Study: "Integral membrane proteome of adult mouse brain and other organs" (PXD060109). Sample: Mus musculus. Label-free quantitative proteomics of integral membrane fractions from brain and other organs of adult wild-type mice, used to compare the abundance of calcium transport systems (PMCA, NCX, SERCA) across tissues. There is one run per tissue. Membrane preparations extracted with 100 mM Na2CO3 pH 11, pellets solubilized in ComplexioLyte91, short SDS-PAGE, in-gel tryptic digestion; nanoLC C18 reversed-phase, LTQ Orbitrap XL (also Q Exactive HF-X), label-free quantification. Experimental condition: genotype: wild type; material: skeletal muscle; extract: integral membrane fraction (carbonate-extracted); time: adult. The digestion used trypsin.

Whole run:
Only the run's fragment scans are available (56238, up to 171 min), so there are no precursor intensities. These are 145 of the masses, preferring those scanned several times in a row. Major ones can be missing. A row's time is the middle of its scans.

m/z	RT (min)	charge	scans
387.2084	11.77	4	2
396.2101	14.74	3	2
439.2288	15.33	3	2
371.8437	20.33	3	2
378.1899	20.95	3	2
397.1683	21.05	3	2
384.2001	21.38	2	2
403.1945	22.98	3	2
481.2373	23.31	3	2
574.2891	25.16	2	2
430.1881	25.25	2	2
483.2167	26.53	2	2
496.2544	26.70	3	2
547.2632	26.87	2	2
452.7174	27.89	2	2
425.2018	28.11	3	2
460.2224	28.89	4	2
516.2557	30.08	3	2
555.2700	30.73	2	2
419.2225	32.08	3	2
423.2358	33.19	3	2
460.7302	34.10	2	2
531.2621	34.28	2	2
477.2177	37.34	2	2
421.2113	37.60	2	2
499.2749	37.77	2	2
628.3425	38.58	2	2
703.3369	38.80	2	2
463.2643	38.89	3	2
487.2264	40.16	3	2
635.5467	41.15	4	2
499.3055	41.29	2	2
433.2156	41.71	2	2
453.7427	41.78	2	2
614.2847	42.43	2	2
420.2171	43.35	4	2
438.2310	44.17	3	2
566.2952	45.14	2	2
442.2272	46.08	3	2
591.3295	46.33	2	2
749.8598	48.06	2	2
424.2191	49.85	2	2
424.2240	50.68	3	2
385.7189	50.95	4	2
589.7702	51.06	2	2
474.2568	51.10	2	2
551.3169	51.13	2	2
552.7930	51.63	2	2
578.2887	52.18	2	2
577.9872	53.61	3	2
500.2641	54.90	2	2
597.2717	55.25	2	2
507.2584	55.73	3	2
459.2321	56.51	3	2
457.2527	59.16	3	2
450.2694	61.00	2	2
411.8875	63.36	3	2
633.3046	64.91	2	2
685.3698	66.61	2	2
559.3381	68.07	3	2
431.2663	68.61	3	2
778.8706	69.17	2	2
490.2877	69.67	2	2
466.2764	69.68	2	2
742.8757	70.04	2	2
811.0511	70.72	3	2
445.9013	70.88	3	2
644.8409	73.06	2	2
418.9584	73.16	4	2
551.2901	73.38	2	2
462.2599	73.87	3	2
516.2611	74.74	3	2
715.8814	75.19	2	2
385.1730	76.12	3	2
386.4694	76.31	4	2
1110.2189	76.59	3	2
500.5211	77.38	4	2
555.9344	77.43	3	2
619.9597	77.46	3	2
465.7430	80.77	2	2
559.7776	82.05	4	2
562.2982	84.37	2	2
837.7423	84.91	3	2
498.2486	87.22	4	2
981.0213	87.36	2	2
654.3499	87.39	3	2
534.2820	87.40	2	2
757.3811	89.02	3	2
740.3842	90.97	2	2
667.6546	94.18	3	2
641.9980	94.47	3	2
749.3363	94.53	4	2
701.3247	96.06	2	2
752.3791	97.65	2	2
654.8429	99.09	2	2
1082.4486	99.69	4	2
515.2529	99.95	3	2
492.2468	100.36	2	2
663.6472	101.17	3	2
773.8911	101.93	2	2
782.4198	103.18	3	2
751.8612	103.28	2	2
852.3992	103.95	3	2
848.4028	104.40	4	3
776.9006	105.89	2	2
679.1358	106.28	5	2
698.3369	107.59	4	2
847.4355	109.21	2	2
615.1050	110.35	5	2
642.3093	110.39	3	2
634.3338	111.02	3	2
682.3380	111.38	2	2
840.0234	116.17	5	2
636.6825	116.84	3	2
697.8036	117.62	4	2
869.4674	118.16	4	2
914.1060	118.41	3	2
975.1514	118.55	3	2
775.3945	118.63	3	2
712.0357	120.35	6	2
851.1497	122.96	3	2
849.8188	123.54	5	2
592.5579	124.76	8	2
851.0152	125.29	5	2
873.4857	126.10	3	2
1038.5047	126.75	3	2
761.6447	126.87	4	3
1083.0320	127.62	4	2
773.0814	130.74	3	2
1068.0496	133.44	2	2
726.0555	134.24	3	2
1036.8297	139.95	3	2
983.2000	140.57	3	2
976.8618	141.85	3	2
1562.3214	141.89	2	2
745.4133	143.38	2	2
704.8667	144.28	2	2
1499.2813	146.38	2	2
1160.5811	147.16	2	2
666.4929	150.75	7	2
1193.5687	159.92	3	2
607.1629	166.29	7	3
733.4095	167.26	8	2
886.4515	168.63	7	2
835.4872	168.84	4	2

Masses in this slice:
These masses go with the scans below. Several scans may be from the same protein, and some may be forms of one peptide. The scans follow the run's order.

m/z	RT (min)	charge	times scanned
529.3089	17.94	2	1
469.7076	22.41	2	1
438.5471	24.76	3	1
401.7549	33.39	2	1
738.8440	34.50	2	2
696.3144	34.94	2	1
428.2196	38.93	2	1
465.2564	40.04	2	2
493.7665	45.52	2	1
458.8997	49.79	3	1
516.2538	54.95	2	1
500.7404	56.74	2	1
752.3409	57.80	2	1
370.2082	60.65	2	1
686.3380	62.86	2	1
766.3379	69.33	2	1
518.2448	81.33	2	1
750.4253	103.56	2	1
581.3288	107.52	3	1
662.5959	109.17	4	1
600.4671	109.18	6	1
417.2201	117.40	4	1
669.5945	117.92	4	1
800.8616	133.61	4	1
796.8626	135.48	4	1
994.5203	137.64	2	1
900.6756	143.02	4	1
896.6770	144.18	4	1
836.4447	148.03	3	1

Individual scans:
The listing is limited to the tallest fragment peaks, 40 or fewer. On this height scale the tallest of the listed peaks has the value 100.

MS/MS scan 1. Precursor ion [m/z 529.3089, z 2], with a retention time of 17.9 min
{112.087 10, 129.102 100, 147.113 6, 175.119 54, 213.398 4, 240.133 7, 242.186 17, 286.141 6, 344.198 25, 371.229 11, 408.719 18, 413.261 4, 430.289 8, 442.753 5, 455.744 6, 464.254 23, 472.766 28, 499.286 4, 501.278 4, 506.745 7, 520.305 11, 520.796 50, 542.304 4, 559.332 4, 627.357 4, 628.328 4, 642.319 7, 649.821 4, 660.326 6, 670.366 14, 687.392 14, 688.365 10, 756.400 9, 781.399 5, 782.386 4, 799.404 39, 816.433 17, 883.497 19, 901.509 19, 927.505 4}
Peak identities: y1 +R 175.12, y3 +VR 430.29, y4 +E 559.33, y5 +Q 687.39, y5^2 344.20, y6 +E 816.43, y6^2 408.72, y7^2 +K 472.77, b2 +LK 242.19, b3 +E 371.23, b4 +Q 499.29, b5 +E 628.33, b7 +VR 883.50, y3-NH3 413.26, y4-NH3 542.30, y5-NH3 670.37, y6-NH3 799.40, y7-NH3 927.51, y7-NH3^2 464.25, prec-H2O^2 520.31, prec-NH3^2 520.80, imm(R-NH3) 112.09
Interpretation: LKEQEVRR (prob. 99%)

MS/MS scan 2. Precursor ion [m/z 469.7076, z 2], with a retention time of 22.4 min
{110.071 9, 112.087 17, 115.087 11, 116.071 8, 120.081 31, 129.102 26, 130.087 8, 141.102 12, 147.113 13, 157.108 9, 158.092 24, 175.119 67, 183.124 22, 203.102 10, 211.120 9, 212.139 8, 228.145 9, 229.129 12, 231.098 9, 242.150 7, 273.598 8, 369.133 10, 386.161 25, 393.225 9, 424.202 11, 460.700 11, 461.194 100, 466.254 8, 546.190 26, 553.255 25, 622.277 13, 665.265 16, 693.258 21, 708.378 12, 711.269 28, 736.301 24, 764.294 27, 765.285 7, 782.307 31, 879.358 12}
Peak identities: y1 +R 175.12, y6 711.27, y7 +A 782.31, b2 +RA 228.15, b6 693.26, b7 +A 764.29, y1-H2O 157.11, y1-NH3 158.09, y2-NH3 229.13, y7-NH3 765.29, b2-NH3 211.12, a6 665.27, a7 736.30, prec-H2O^2 460.70, prec-NH3^2 461.19, imm(R-NH3) 112.09
Interpretation: RANC[Trioxidation]EAAR (prob. 85%) or something unlisted (prob. 15%)

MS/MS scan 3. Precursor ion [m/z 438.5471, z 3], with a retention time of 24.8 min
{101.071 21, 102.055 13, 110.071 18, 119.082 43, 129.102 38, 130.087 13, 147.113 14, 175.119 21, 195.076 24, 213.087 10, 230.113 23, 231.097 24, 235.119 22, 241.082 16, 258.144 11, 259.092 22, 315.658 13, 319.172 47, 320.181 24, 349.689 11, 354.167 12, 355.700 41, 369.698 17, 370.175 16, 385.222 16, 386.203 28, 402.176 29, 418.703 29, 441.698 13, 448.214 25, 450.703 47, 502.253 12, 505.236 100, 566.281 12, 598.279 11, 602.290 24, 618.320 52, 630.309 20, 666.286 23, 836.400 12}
Peak identities: y1 +R 175.12, y5 666.29, y6^2 +H 402.18, y7^2 +P 450.70, b2 +TQ 230.11, y5-CH4SO 602.29, y6-CH4SO^2 370.18, y7-CH4SO 836.40, y7-CH4SO^2 418.70, y7-H2O^2 441.70, y10-NH3^2 598.28, b2-NH3 213.09, imm(Q) 101.07, imm(E) 102.06, imm(H) 110.07
Interpretation: TQLAPHSEQM[Oxidation]R (prob. 99%)

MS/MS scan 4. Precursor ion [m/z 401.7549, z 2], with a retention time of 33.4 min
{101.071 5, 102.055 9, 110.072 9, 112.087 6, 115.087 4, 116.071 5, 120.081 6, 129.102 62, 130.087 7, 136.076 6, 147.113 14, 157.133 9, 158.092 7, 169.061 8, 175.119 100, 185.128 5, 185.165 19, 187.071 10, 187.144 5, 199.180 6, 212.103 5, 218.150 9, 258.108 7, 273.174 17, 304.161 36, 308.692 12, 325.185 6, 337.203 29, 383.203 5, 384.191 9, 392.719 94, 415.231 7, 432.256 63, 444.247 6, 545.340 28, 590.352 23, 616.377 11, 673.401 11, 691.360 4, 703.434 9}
Peak identities: y1 +K 147.11, y5 590.35, y6 +L 703.43, y1-H2O 129.10, y1-NH3 130.09, a2 185.17
Interpretation: VLSDKLK (prob. 75%) or something unlisted (prob. 25%)

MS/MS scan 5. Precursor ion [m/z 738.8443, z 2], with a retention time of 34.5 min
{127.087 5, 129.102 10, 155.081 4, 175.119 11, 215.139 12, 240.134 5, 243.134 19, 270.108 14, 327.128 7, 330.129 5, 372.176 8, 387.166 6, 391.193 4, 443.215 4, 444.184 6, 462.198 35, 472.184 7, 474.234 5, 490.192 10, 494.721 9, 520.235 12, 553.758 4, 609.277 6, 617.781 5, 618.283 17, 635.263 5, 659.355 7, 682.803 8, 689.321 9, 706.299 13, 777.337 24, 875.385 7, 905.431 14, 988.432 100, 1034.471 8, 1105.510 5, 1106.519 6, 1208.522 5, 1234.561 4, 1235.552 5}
Peak identities: y1 +R 175.12, y3 +SE 391.19, y4 +E 520.24, y5 +D 635.26, y6 +A 706.30, y7 +A 777.34, y8 +K 905.43, y9 +E 1034.47, y10 +A 1105.51, y11 +E 1234.56, y11^2 617.78, b2 +LE 243.13, b3 +E 372.18, b4 +A 443.22, a2 215.14, internal-EEA 330.13, y10 isotope 1106.52
Interpretation: LEEAEKAADESER (prob. 99%)

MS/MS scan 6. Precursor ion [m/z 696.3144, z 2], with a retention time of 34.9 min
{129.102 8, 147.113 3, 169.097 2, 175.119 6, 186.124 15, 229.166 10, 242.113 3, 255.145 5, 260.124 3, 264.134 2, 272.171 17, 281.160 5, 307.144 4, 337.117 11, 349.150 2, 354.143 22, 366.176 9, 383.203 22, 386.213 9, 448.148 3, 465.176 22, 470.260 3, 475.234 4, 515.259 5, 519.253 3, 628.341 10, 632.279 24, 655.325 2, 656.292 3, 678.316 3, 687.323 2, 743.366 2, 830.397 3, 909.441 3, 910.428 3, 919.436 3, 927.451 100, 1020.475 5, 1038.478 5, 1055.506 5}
Peak identities: y1 +R 175.12, y2 +P 272.17, y3 +N 386.21, y4 +E 515.26, y5 +I 628.34, y6 +D 743.37, y7 +S 830.40, y8 +P 927.45, y9 +Q 1055.51, b2 +KG 186.12, b3 +C[Trioxidation] 337.12, b4 +Q 465.18, y2-NH3 255.15, y8-H2O 909.44, y8-NH3 910.43, y9-NH3 1038.48, y9-H2O^2 519.25, b2-NH3 169.10, b4-NH3 448.15, internal-PSDIEN 656.29
Interpretation: KGC[Trioxidation]QPSDIENPR (prob. 90%)

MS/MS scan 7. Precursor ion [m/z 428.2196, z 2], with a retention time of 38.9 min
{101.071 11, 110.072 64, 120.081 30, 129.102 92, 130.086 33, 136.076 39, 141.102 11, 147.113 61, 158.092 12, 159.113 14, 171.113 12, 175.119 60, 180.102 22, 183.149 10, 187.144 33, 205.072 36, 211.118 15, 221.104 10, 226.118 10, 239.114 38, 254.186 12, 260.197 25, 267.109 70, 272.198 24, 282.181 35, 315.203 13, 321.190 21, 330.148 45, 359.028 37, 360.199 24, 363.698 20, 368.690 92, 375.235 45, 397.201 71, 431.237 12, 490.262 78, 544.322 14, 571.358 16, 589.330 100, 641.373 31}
Peak identities: y1 +R 175.12, y3 +SL 375.24, y4 +D 490.26, y5 +V 589.33, y6^2 +H 363.70, b2 +[Formyl]-TH 267.11, y1-NH3 158.09, a2 239.11, imm(H) 110.07
Interpretation: [Formyl]-THVDSLR (prob. 70%) or T[Formyl]HVDSLR (prob. 15%)
Too few site-determining ions to place the modification firmly.

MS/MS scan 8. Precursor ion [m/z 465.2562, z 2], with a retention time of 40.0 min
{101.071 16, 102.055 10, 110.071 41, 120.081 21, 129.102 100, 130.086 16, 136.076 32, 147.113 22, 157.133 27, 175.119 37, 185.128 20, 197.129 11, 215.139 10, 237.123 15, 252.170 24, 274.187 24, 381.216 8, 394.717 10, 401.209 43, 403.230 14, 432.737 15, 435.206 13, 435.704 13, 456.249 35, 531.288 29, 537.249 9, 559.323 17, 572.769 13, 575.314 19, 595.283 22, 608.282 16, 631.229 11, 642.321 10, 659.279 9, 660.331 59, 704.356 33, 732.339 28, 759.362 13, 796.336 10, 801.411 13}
Peak identities: y1 +R 175.12, y2 +V 274.19, y3 +E 403.23, y4 +Q 531.29, y5 +E 660.33, y6^2 +K 394.72, y5-H2O 642.32, b2-H2O 252.17, b3-H2O 381.22, prec-H2O^2 456.25, imm(Q) 101.07, imm(E) 102.06
Interpretation: [Formyl]-LKEQEVR (prob. 90%)

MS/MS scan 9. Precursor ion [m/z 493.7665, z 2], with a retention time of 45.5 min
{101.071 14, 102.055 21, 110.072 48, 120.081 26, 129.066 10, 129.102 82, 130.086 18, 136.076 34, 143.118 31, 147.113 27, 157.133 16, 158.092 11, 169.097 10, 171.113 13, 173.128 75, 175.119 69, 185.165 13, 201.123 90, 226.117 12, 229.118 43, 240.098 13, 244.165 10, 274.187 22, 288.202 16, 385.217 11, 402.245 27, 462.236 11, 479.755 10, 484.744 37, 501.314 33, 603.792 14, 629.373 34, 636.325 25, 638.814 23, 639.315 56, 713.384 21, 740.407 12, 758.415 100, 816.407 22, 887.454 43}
Peak identities: y1 +R 175.12, y2 +L 288.20, y3 +N 402.25, y4 +V 501.31, y5 +Q 629.37, y6 +E 758.42, y7 +E 887.45, b2 +VE 229.12, y1-NH3 158.09, y3-NH3 385.22, y6-H2O 740.41, a2 201.12, imm(Q) 101.07, imm(E) 102.06
Interpretation: VEEQVNLR (prob. 99%)

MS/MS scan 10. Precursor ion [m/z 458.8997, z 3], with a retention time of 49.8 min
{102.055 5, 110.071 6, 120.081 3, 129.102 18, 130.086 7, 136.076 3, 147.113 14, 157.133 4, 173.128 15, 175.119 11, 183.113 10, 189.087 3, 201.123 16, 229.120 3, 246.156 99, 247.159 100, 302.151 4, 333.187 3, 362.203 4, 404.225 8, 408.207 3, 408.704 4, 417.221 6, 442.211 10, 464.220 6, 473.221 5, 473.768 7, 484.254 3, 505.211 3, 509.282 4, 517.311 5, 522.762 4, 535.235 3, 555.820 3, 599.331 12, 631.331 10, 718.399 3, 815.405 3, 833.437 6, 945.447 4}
Peak identities: y1 +K 147.11, y3 +SQ 362.20, y7 833.44, y7^2 417.22, y8^2 +L 473.77, y9^2 +A 509.28, y1-H2O 129.10, y1-NH3 130.09, y7-NH3^2 408.70, imm(E) 102.06
Interpretation: NNEALDDLKSQK (prob. 90%)

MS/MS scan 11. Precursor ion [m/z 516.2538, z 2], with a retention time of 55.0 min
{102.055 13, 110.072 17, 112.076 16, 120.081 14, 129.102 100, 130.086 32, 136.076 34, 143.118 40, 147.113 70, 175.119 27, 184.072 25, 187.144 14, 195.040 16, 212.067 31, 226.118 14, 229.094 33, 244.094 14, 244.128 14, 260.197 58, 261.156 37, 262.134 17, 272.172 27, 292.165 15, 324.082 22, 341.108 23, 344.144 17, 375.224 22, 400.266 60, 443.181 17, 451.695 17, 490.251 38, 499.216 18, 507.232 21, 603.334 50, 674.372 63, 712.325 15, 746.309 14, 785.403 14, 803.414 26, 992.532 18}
Peak identities: y1 +K 147.11, y2 +L 260.20, y3 +D 375.22, y4 +D 490.25, y5 +L 603.33, y6 +A 674.37, y7 +E 803.41, b2 +NN 229.09, y1-H2O 129.10, y1-NH3 130.09, y7-H2O 785.40, b2-NH3 212.07, b3-NH3 341.11, internal-NE 244.09, internal-LDD 344.14, imm(E) 102.06
Interpretation: NNEALDDLK (prob. 99%)

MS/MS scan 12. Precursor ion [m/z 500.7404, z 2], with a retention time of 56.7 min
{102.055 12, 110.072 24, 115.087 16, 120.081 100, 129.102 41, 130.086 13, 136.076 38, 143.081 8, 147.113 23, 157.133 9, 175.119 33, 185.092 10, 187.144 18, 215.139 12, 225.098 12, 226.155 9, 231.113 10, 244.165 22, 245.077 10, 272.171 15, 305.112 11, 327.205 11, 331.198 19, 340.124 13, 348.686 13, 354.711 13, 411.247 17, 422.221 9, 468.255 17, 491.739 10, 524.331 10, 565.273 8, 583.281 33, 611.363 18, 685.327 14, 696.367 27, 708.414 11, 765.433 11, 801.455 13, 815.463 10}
Peak identities: y1 +K 147.11, y2 +P 244.17, y3 +S 331.20, y4 +H 468.26, y5 +D 583.28, y6 +I 696.37, y6^2 348.69, y7^2 +F 422.22, b2 +[Formyl]-EF 305.11, y1-H2O 129.10, y1-NH3 130.09, y2-H2O 226.16, y5-H2O 565.27, prec-H2O^2 491.74, internal-SP 185.09, internal-HS 225.10, internal-DHS 340.12, imm(E) 102.06, imm(H) 110.07, imm(F) 120.08
Interpretation: [Formyl]-EFIDHSPK (prob. 90%)

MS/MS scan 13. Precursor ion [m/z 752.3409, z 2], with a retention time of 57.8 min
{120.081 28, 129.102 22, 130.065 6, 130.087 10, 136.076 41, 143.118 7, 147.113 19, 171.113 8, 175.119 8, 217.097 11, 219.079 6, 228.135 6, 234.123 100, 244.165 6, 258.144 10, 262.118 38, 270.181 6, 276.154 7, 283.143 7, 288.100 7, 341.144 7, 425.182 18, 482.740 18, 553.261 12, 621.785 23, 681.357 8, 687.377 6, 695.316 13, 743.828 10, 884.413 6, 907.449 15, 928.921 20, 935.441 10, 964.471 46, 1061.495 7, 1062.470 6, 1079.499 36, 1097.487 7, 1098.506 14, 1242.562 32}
Peak identities: y1 +K 147.11, y2 +E 276.15, y4 +NY 553.26, y5 +K 681.36, y7 +PE 907.45, y8 +G 964.47, y8^2 482.74, y9 +D 1079.50, y10 +Y 1242.56, y10^2 621.79, y11^2 +F 695.32, b2 +NF 262.12, b3 +Y 425.18, y1-H2O 129.10, y1-NH3 130.09, y2-H2O 258.14, y9-H2O 1061.50, y9-NH3 1062.47, a2 234.12, prec-NH3^2 743.83, imm(F) 120.08, imm(Y) 136.08
Interpretation: NFYDGPEKNYEK (prob. 99%)

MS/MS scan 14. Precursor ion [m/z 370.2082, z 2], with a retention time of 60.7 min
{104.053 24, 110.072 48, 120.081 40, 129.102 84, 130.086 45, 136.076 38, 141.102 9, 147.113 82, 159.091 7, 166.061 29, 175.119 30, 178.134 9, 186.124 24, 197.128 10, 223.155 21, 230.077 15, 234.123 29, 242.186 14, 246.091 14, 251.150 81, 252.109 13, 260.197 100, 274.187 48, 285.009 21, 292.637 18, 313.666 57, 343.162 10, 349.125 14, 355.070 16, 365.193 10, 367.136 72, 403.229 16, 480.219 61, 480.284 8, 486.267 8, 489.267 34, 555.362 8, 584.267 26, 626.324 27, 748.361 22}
Peak identities: y1 +K 147.11, y2 +I 260.20, b4 343.16, b5 +H 480.22, y1-H2O 129.10, y1-NH3 130.09, y2-H2O 242.19, imm(H) 110.07
Interpretation: TPSGHIK (prob. 40%) or LHGTPSK (prob. 10%) or something unlisted (prob. 50%)
The fragments do not clearly separate these candidates.

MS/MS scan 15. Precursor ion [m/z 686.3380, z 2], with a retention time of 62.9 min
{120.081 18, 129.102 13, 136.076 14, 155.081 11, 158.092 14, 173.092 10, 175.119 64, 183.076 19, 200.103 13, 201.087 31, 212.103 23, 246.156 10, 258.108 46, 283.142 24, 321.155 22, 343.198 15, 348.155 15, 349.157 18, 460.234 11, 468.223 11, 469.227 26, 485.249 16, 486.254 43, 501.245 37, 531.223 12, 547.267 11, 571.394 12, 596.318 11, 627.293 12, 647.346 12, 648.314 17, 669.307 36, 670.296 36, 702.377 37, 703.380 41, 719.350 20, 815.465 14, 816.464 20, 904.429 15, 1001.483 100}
Peak identities: y1 +R 175.12, y4 +PMG 460.23, y5 +S 547.27, y6 +T 648.31, y7 +A 719.35, y9 +GQ 904.43, y10 +P 1001.48, y10^2 501.25, b2 +EA 201.09, b3 +G 258.11, y1-NH3 158.09, b2-H2O 183.08, a2 173.09, internal-PG 155.08, internal-QA 200.10, internal-PGQ 283.14
Interpretation: EAGLPGQATSPMGR (prob. 99%)

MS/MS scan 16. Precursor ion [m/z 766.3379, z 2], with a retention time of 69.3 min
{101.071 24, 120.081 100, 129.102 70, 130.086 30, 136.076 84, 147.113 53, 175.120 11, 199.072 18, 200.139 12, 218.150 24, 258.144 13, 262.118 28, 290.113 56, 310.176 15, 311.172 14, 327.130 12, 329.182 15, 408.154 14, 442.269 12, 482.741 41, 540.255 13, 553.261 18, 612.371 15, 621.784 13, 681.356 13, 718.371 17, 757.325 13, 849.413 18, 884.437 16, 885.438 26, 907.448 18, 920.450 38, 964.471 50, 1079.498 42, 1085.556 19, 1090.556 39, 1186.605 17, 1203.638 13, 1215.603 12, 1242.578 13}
Against scan 13, the neutral mass is about 27.99 Da heavier. Shared peaks include that scan's y1, y4, y5, y7, y8, y8^2, y9 and y10^2. Moved by the same mass: scan 13's b2 to 290.11.
Peak identities: y1 +K 147.11, y4 +NYE 553.26, y5 +K 681.36, y7 +PE 907.45, y8 +G 964.47, y8^2 482.74, y9 +D 1079.50, y9^2 540.26, y10^2 +Y 621.78, b2 +[Formyl]-NF 290.11, y1-H2O 129.10, y1-NH3 130.09, y2-H2O 258.14, a2 262.12, prec-H2O^2 757.33, imm(F) 120.08, imm(Y) 136.08
Interpretation: [Formyl]-NFYDGPEKNYEK (prob. 80%) or something unlisted (prob. 20%)

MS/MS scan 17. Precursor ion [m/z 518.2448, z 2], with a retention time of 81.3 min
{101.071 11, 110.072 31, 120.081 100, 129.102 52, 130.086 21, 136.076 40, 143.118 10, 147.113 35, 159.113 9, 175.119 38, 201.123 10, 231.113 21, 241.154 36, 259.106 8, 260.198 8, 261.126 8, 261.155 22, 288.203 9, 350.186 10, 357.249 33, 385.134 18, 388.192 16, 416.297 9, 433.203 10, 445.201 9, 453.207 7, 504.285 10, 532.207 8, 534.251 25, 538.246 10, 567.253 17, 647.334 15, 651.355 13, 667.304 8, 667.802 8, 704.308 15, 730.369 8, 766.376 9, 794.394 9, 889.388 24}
Peak identities: y1 +K 147.11, y2 +L 260.20, y3 +P 357.25, y4 +M[Oxidation] 504.29, y5 +F 651.36, y6 +D 766.38, b4 385.13, b5 +F 532.21, b8 +M[Oxidation]PL 889.39, y1-H2O 129.10, y1-NH3 130.09, imm(Q) 101.07, imm(F) 120.08
Interpretation: [Gln->pyro-Glu]-QSADFM[Oxidation]PLK (prob. 99%)

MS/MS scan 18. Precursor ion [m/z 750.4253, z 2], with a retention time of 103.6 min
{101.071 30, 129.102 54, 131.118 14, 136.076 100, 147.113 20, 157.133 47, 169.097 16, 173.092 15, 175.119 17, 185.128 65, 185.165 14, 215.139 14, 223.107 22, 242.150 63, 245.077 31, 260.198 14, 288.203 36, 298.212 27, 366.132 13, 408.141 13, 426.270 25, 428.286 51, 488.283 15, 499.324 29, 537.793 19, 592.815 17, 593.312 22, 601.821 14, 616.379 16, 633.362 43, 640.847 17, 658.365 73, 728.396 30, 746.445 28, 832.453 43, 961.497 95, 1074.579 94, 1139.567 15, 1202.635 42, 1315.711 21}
Peak identities: y1 +R 175.12, y2 +L 288.20, y4 +AE 488.28, y5 +K 616.38, y7 +SE 832.45, y8 +E 961.50, y9 +I 1074.58, y9^2 537.79, y10 +Q 1202.64, y10^2 601.82, y11 +L 1315.71, y11^2 658.37, b2 +AI 185.13, b3 +L 298.21, b4 +Q 426.27, y6-NH3 728.40, y10-H2O^2 592.82, y10-NH3^2 593.31, a2 157.13, internal-LQ 242.15, imm(Q) 101.07
Interpretation: AILQIESEKAELR (prob. 99%)

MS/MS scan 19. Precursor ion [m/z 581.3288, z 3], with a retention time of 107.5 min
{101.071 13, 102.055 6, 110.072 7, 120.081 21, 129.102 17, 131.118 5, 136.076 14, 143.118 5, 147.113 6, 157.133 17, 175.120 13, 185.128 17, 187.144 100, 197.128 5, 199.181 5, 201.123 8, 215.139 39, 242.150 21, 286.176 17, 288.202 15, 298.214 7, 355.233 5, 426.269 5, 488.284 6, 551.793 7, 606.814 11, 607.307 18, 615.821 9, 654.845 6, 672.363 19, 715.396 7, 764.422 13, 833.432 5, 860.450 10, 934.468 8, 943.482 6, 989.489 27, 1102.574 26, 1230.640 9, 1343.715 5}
Relative to scan 18, this peptide measures about 242.13 Da heavier. Shared peaks include scan 18's y1, y2 and y4.
Peak identities: y1 +R 175.12, y2 +L 288.20, y4 +AE 488.28, y7 +S[Formyl]EK 860.45, y8 +E 989.49, y9 +I 1102.57, y9^2 551.79, y10 +Q 1230.64, y10^2 615.82, y11 +L 1343.72, y11^2 672.36, y13^2 +AI 764.42, b2 +TL 215.14, b3 +A 286.18, y10-H2O^2 606.81, y10-NH3^2 607.31, b2-H2O 197.13, a2 187.14, internal-LA-CO 157.13, internal-LA 185.13, internal-LQ 242.15, internal-LAI 298.21, internal-ILQ 355.23, internal-AILQ 426.27, imm(Q) 101.07, imm(E) 102.06
Interpretation: TLAILQIES[Formyl]EKAELR (prob. 85%) or something unlisted (prob. 15%)

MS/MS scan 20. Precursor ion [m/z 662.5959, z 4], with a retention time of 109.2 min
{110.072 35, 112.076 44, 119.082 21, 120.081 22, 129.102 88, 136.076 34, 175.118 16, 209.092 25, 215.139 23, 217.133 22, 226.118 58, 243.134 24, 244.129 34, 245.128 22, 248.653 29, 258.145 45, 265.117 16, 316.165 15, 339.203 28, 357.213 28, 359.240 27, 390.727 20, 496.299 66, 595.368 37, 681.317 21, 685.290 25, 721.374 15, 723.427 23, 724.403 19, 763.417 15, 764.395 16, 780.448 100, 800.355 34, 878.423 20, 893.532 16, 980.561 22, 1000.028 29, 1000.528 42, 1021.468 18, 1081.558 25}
Peak identities: y1 +R 175.12, y3 +LA 359.24, y4 +H 496.30, y4^2 248.65, y5 +V 595.37, y6 +Q 723.43, y7 +G 780.45, y7^2 390.73, y8 +I 893.53, y9 +S 980.56, y18^2 1000.03, y19^2 +Y 1081.56, y19^3 721.37, y20^3 +E 764.40, b2 +DK 244.13, b3 +L 357.21, y7-NH3 763.42, b2-H2O 226.12, b3-H2O 339.20, internal-LE-CO 215.14, internal-PF-CO 217.13, internal-LE 243.13, internal-PF 245.13, internal-SIG 258.15, internal-PFA 316.17, imm(H) 110.07, imm(F) 120.08, imm(Y) 136.08, y18^2 isotope 1000.53
Interpretation: DKLEYFEERPFAAASIGQVHLAR (prob. 99%)

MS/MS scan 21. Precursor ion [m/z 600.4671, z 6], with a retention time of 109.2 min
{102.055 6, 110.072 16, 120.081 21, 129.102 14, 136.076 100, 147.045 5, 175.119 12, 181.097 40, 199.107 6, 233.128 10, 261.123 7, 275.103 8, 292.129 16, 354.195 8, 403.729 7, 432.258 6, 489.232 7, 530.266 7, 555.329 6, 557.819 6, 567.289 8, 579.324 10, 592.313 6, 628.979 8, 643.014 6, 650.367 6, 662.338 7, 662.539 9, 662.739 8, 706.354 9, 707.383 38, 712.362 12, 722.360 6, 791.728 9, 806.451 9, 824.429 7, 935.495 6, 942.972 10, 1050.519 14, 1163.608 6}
Peak identities: -
Interpretation: no reliable match

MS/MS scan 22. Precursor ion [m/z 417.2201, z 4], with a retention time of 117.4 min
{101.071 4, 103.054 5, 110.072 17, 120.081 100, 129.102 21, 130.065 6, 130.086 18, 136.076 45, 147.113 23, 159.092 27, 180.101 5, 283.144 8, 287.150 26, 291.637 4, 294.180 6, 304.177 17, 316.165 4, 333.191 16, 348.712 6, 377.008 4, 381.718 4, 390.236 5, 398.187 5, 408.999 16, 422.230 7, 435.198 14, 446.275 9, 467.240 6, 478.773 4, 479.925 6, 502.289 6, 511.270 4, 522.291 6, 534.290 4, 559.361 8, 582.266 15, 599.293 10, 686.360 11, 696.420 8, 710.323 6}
Peak identities: y1 +K 147.11, y2 +W 333.19, y3 +L 446.28, y4 +L 559.36, y5 +H 696.42, y5^2 348.71, y6^2 +M[Oxidation] 422.23, y7^2 +L 478.77, b2 +FR 304.18, b3 +Y 467.24, b4 +D 582.27, b4^2 291.64, b5 +Q 710.32, y1-H2O 129.10, y1-NH3 130.09, y2-NH3 316.17, y8-NH3^2 534.29, b2-NH3 287.15, internal-LM[Oxidation]H 398.19, internal-RYD 435.20, internal-LM[Oxidation]HL 511.27, imm(Q) 101.07, imm(H) 110.07, imm(F) 120.08, imm(Y) 136.08, imm(W) 159.09
Interpretation: FRYDQLM[Oxidation]HLLWK (prob. 99%)

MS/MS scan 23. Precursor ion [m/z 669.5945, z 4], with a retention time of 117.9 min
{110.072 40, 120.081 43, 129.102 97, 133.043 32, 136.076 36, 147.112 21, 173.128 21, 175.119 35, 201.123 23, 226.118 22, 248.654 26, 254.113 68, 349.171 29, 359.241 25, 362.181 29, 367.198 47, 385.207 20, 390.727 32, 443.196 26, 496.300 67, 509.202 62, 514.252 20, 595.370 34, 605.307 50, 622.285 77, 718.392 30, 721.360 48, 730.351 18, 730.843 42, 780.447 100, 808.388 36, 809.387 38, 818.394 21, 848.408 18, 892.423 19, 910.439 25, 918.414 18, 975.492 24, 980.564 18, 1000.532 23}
Peak identities: y1 +R 175.12, y3 +LA 359.24, y4 +H 496.30, y4^2 248.65, y5 +V 595.37, y7 +GQ 780.45, y7^2 390.73, y9 +SI 980.56, b3 +[Formyl]-DKL 385.21, b4 +E 514.25, b14^2 848.41, b2-H2O 254.11, b3-H2O 367.20, internal-SI-CO 173.13, internal-SI 201.12, imm(H) 110.07, imm(F) 120.08, imm(Y) 136.08
Interpretation: [Formyl]-DKLEYFEERPFAAASIGQVHLAR (prob. 35%) or something unlisted (prob. 65%)

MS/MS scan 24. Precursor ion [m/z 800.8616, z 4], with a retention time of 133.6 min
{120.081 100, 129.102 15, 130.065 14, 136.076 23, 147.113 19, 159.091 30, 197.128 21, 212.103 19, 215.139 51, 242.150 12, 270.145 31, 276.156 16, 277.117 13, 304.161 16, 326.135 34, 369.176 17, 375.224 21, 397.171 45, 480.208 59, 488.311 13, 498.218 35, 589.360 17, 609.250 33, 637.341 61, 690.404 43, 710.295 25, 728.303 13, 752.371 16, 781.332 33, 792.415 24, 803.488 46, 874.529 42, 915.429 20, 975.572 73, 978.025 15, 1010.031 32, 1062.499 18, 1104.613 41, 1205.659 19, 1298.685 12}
Peak identities: y1 +K 147.11, y5 637.34, y6 +D 752.37, y7 +Y 915.43, y8 +F 1062.50, y1-H2O 129.10, a2 215.14, imm(F) 120.08, imm(Y) 136.08, imm(W) 159.09
Interpretation: ELFEFHVM[Oxidation]QTDPNWSNFFYDPQQHK (prob. 60%) or something unlisted (prob. 40%)

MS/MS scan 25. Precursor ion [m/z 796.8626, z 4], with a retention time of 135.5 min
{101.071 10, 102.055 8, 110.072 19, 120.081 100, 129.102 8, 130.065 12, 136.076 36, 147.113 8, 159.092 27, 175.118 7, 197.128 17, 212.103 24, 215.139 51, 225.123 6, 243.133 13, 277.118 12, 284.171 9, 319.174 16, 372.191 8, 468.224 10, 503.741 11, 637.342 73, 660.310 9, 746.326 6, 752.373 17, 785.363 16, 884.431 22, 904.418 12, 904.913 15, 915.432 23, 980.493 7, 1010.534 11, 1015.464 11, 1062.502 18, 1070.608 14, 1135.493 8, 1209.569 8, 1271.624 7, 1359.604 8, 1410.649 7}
Peak identities: y1 +K 147.11, y2 +H 284.17, y5 +PQQ 637.34, y5^2 319.17, y6 +D 752.37, y7 +Y 915.43, y8 +F 1062.50, y9 +F 1209.57, y11 +SN 1410.65, y14^2 +PNW 904.42, b2 +EL 243.13, b18^2 1135.49, y1-H2O 129.10, b2-H2O 225.12, b3-H2O 372.19, b6-H2O 785.36, b7-H2O 884.43, b8-H2O 1015.46, b11-H2O 1359.60, a1 102.06, a2 215.14, internal-PN 212.10, internal-FE 277.12, internal-PNWSNF 746.33, imm(Q) 101.07, imm(H) 110.07, imm(F) 120.08, imm(Y) 136.08, imm(W) 159.09, y14^2 isotope 904.91
Interpretation: ELFEFHVMQTDPNWSNFFYDPQQHK (prob. 90%)

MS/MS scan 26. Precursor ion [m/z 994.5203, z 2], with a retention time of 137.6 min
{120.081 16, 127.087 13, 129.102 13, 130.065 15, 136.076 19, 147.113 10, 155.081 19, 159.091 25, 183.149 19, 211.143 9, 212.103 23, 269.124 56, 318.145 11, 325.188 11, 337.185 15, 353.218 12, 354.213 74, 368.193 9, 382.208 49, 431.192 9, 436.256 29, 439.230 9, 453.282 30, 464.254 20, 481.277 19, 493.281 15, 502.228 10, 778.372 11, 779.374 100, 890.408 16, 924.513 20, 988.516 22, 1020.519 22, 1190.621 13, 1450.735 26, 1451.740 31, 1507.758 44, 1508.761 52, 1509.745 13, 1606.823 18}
Peak identities: y1 +K 147.11, y7 779.37, y9 +LQ 1020.52, y11 +GI 1190.62, y13 +PY 1450.74, y14 +G 1507.76, y15 +V 1606.82, b2 +GP 155.08, b3 +N 269.12, b4 +I 382.21, b5 +V 481.28, y1-H2O 129.10, y8-NH3 890.41, b5-NH3 464.25, a2 127.09, a4 354.21, a5 453.28, internal-PN 212.10, internal-GPY 318.15, internal-PNI 325.19, internal-PFAD 431.19, internal-PFADA 502.23, imm(F) 120.08, imm(Y) 136.08, y13 isotope 1451.74, y14 isotope 1508.76
Interpretation: GPNIVGPYGILQPFADAMK (prob. 99%)

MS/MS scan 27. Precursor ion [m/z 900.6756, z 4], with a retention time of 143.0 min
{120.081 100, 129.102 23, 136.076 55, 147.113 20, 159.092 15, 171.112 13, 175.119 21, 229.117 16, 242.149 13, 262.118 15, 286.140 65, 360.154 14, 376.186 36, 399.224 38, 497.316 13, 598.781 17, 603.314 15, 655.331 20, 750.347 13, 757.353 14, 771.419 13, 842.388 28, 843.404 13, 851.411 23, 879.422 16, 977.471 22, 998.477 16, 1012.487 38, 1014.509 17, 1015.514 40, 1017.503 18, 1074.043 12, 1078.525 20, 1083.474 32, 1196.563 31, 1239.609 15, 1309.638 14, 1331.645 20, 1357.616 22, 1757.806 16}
Peak identities: y1 +K 147.11, y8 851.41, y9 +F 998.48, y12 +PFD 1357.62, b10 1083.47, b11 +L 1196.56, b11^2 598.78, b12 +I 1309.64, b12^2 655.33, y1-H2O 129.10, internal-PFD 360.15, imm(F) 120.08
Interpretation: AM[Oxidation]EDAHLDAILILGEAFASEEPFDFGTQSTTEK (prob. 60%) or something unlisted (prob. 40%)

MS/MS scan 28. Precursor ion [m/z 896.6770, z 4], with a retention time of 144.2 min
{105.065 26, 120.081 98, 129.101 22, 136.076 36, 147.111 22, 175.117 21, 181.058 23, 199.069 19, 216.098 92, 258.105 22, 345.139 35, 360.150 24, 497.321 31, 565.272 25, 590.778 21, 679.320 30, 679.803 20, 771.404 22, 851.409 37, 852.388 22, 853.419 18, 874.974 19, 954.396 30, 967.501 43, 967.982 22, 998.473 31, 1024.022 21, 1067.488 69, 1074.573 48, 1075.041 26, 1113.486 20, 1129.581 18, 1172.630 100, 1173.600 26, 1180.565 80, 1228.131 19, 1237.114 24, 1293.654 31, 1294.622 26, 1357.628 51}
Peak identities: y1 +K 147.11, y5 565.27, y8 +GTQ 851.41, y9 +F 998.47, y10 +D 1113.49, y12 +PF 1357.63, y12^2 679.32, b9 954.40, b10 +I 1067.49, b11 +L 1180.57, b11^2 590.78, b12 +I 1293.65, y1-H2O 129.10, imm(F) 120.08
Interpretation: AMEDAHLDAILILGEAFASEEPFDFGTQSTTEK (prob. 90%)

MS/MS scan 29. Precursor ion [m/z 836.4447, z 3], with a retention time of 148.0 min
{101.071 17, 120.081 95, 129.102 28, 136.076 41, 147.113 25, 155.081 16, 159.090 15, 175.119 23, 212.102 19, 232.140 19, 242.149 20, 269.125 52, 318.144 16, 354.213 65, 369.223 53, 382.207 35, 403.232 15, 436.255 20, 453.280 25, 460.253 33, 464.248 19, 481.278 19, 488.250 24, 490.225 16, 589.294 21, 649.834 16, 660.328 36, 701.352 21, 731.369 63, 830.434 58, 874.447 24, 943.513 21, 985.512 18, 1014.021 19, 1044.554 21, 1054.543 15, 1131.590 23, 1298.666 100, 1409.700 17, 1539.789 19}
Relative to scan 26, this peptide measures about 519.29 Da heavier. Recurring here: scan 26's b2, b3, b4, b5 and y1. Shifted by that mass: that scan's y7 to 1298.67 (y11 here), y9 to 1539.79 (y13 here).
Peak identities: y1 +K 147.11, y9 1054.54, y11 +PF 1298.67, y11^2 649.83, y13 +LQ 1539.79, y18^2 1014.02, b2 +GP 155.08, b3 +N 269.13, b4 +I 382.21, b5 +V 481.28, b19^2 985.51, y1-H2O 129.10, y12-NH3 1409.70, b5-NH3 464.25, a4 354.21, a5 453.28, prec-H2O^3 830.43, internal-PN 212.10, internal-LQ 242.15, internal-GPY 318.14, imm(Q) 101.07, imm(F) 120.08, imm(Y) 136.08
Interpretation: GPNIVGPYGILQPFADAMKLFMK (prob. 90%)

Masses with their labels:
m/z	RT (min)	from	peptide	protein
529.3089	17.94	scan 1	LKEQEVRR	Ndufb5
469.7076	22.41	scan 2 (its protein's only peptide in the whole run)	RANC[Trioxidation]EAAR	Hdlbp (rests on one peptide)
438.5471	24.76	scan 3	TQLAPHSEQM[Oxidation]R	Apoa1
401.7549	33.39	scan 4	VLSDKLK (uncertain)	Tpm1, if the peptide is right
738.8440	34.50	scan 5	LEEAEKAADESER	Tpm1 (or a close relative)
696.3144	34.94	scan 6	KGC[Trioxidation]QPSDIENPR	Itgb1
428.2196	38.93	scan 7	[Formyl]-THVDSLR (site uncertain)	Apoa1
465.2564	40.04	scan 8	[Formyl]-LKEQEVR	Ndufb5
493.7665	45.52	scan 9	VEEQVNLR	Sptb
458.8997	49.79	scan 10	NNEALDDLKSQK	Lnpk
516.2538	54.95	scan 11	NNEALDDLK	Lnpk
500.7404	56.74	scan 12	[Formyl]-EFIDHSPK	Ndufb5
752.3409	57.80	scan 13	NFYDGPEKNYEK	Ndufb5
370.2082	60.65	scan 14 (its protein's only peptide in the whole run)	TPSGHIK (only a guess)	Sox12 (or a close relative), if the peptide is right (rests on one peptide)
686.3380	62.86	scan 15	EAGLPGQATSPMGR	Coq8a
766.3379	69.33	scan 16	[Formyl]-NFYDGPEKNYEK (uncertain)	Ndufb5, if the peptide is right
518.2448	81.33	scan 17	[Gln->pyro-Glu]-QSADFM[Oxidation]PLK	Coq8a
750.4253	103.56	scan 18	AILQIESEKAELR	Ndufb5
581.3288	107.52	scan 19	TLAILQIES[Formyl]EKAELR	Ndufb5
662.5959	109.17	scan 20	DKLEYFEERPFAAASIGQVHLAR	Coq8a
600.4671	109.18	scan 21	unknown	-
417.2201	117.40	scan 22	FRYDQLM[Oxidation]HLLWK	Mtnd1
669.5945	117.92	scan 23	[Formyl]-DKLEYFEERPFAAASIGQVHLAR (only a guess)	Coq8a, if the peptide is right
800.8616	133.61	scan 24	ELFEFHVM[Oxidation]QTDPNWSNFFYDPQQHK (uncertain)	Coq8a, if the peptide is right
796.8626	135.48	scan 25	ELFEFHVMQTDPNWSNFFYDPQQHK	Coq8a
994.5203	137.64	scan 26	GPNIVGPYGILQPFADAMK	Mtnd1
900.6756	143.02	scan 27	AM[Oxidation]EDAHLDAILILGEAFASEEPFDFGTQSTTEK (uncertain)	Coq8a, if the peptide is right
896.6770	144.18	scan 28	AMEDAHLDAILILGEAFASEEPFDFGTQSTTEK	Coq8a
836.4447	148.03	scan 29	GPNIVGPYGILQPFADAMKLFMK	Mtnd1

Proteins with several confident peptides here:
- Scans 1, 8, 12, 13, 18 and 19: 6 peptides of NADH dehydrogenase [ubiquinone] 1 beta subcomplex subunit 5, mitochondrial (Ndufb5, Q9CQH3). These scans cover residues 124-158 and 177-184 of its 189 residues. Scan 16 may belong here too.
- Scans 3 and 7: 2 peptides of Apolipoprotein A-I (Apoa1, Q00623). These scans cover residues 177-194 of its 264 residues.
- Scans 10 and 11: 2 peptides of Endoplasmic reticulum junction formation protein lunapark (Lnpk, Q7TQ95). These scans cover residues 105-116 of its 425 residues.
- Scans 15, 17, 20, 25 and 28: 5 peptides of Atypical kinase COQ8A, mitochondrial (Coq8a, Q60936). These scans cover residues 124-137, 299-307, 323-345, 475-499 and 551-583 of its 645 residues. Scans 23, 24 and 27 may belong here too.
- Scans 22, 26 and 29: 3 peptides of NADH-ubiquinone oxidoreductase chain 1 (Mtnd1, P03888). These scans cover residues 36-58 and 280-291 of its 318 residues.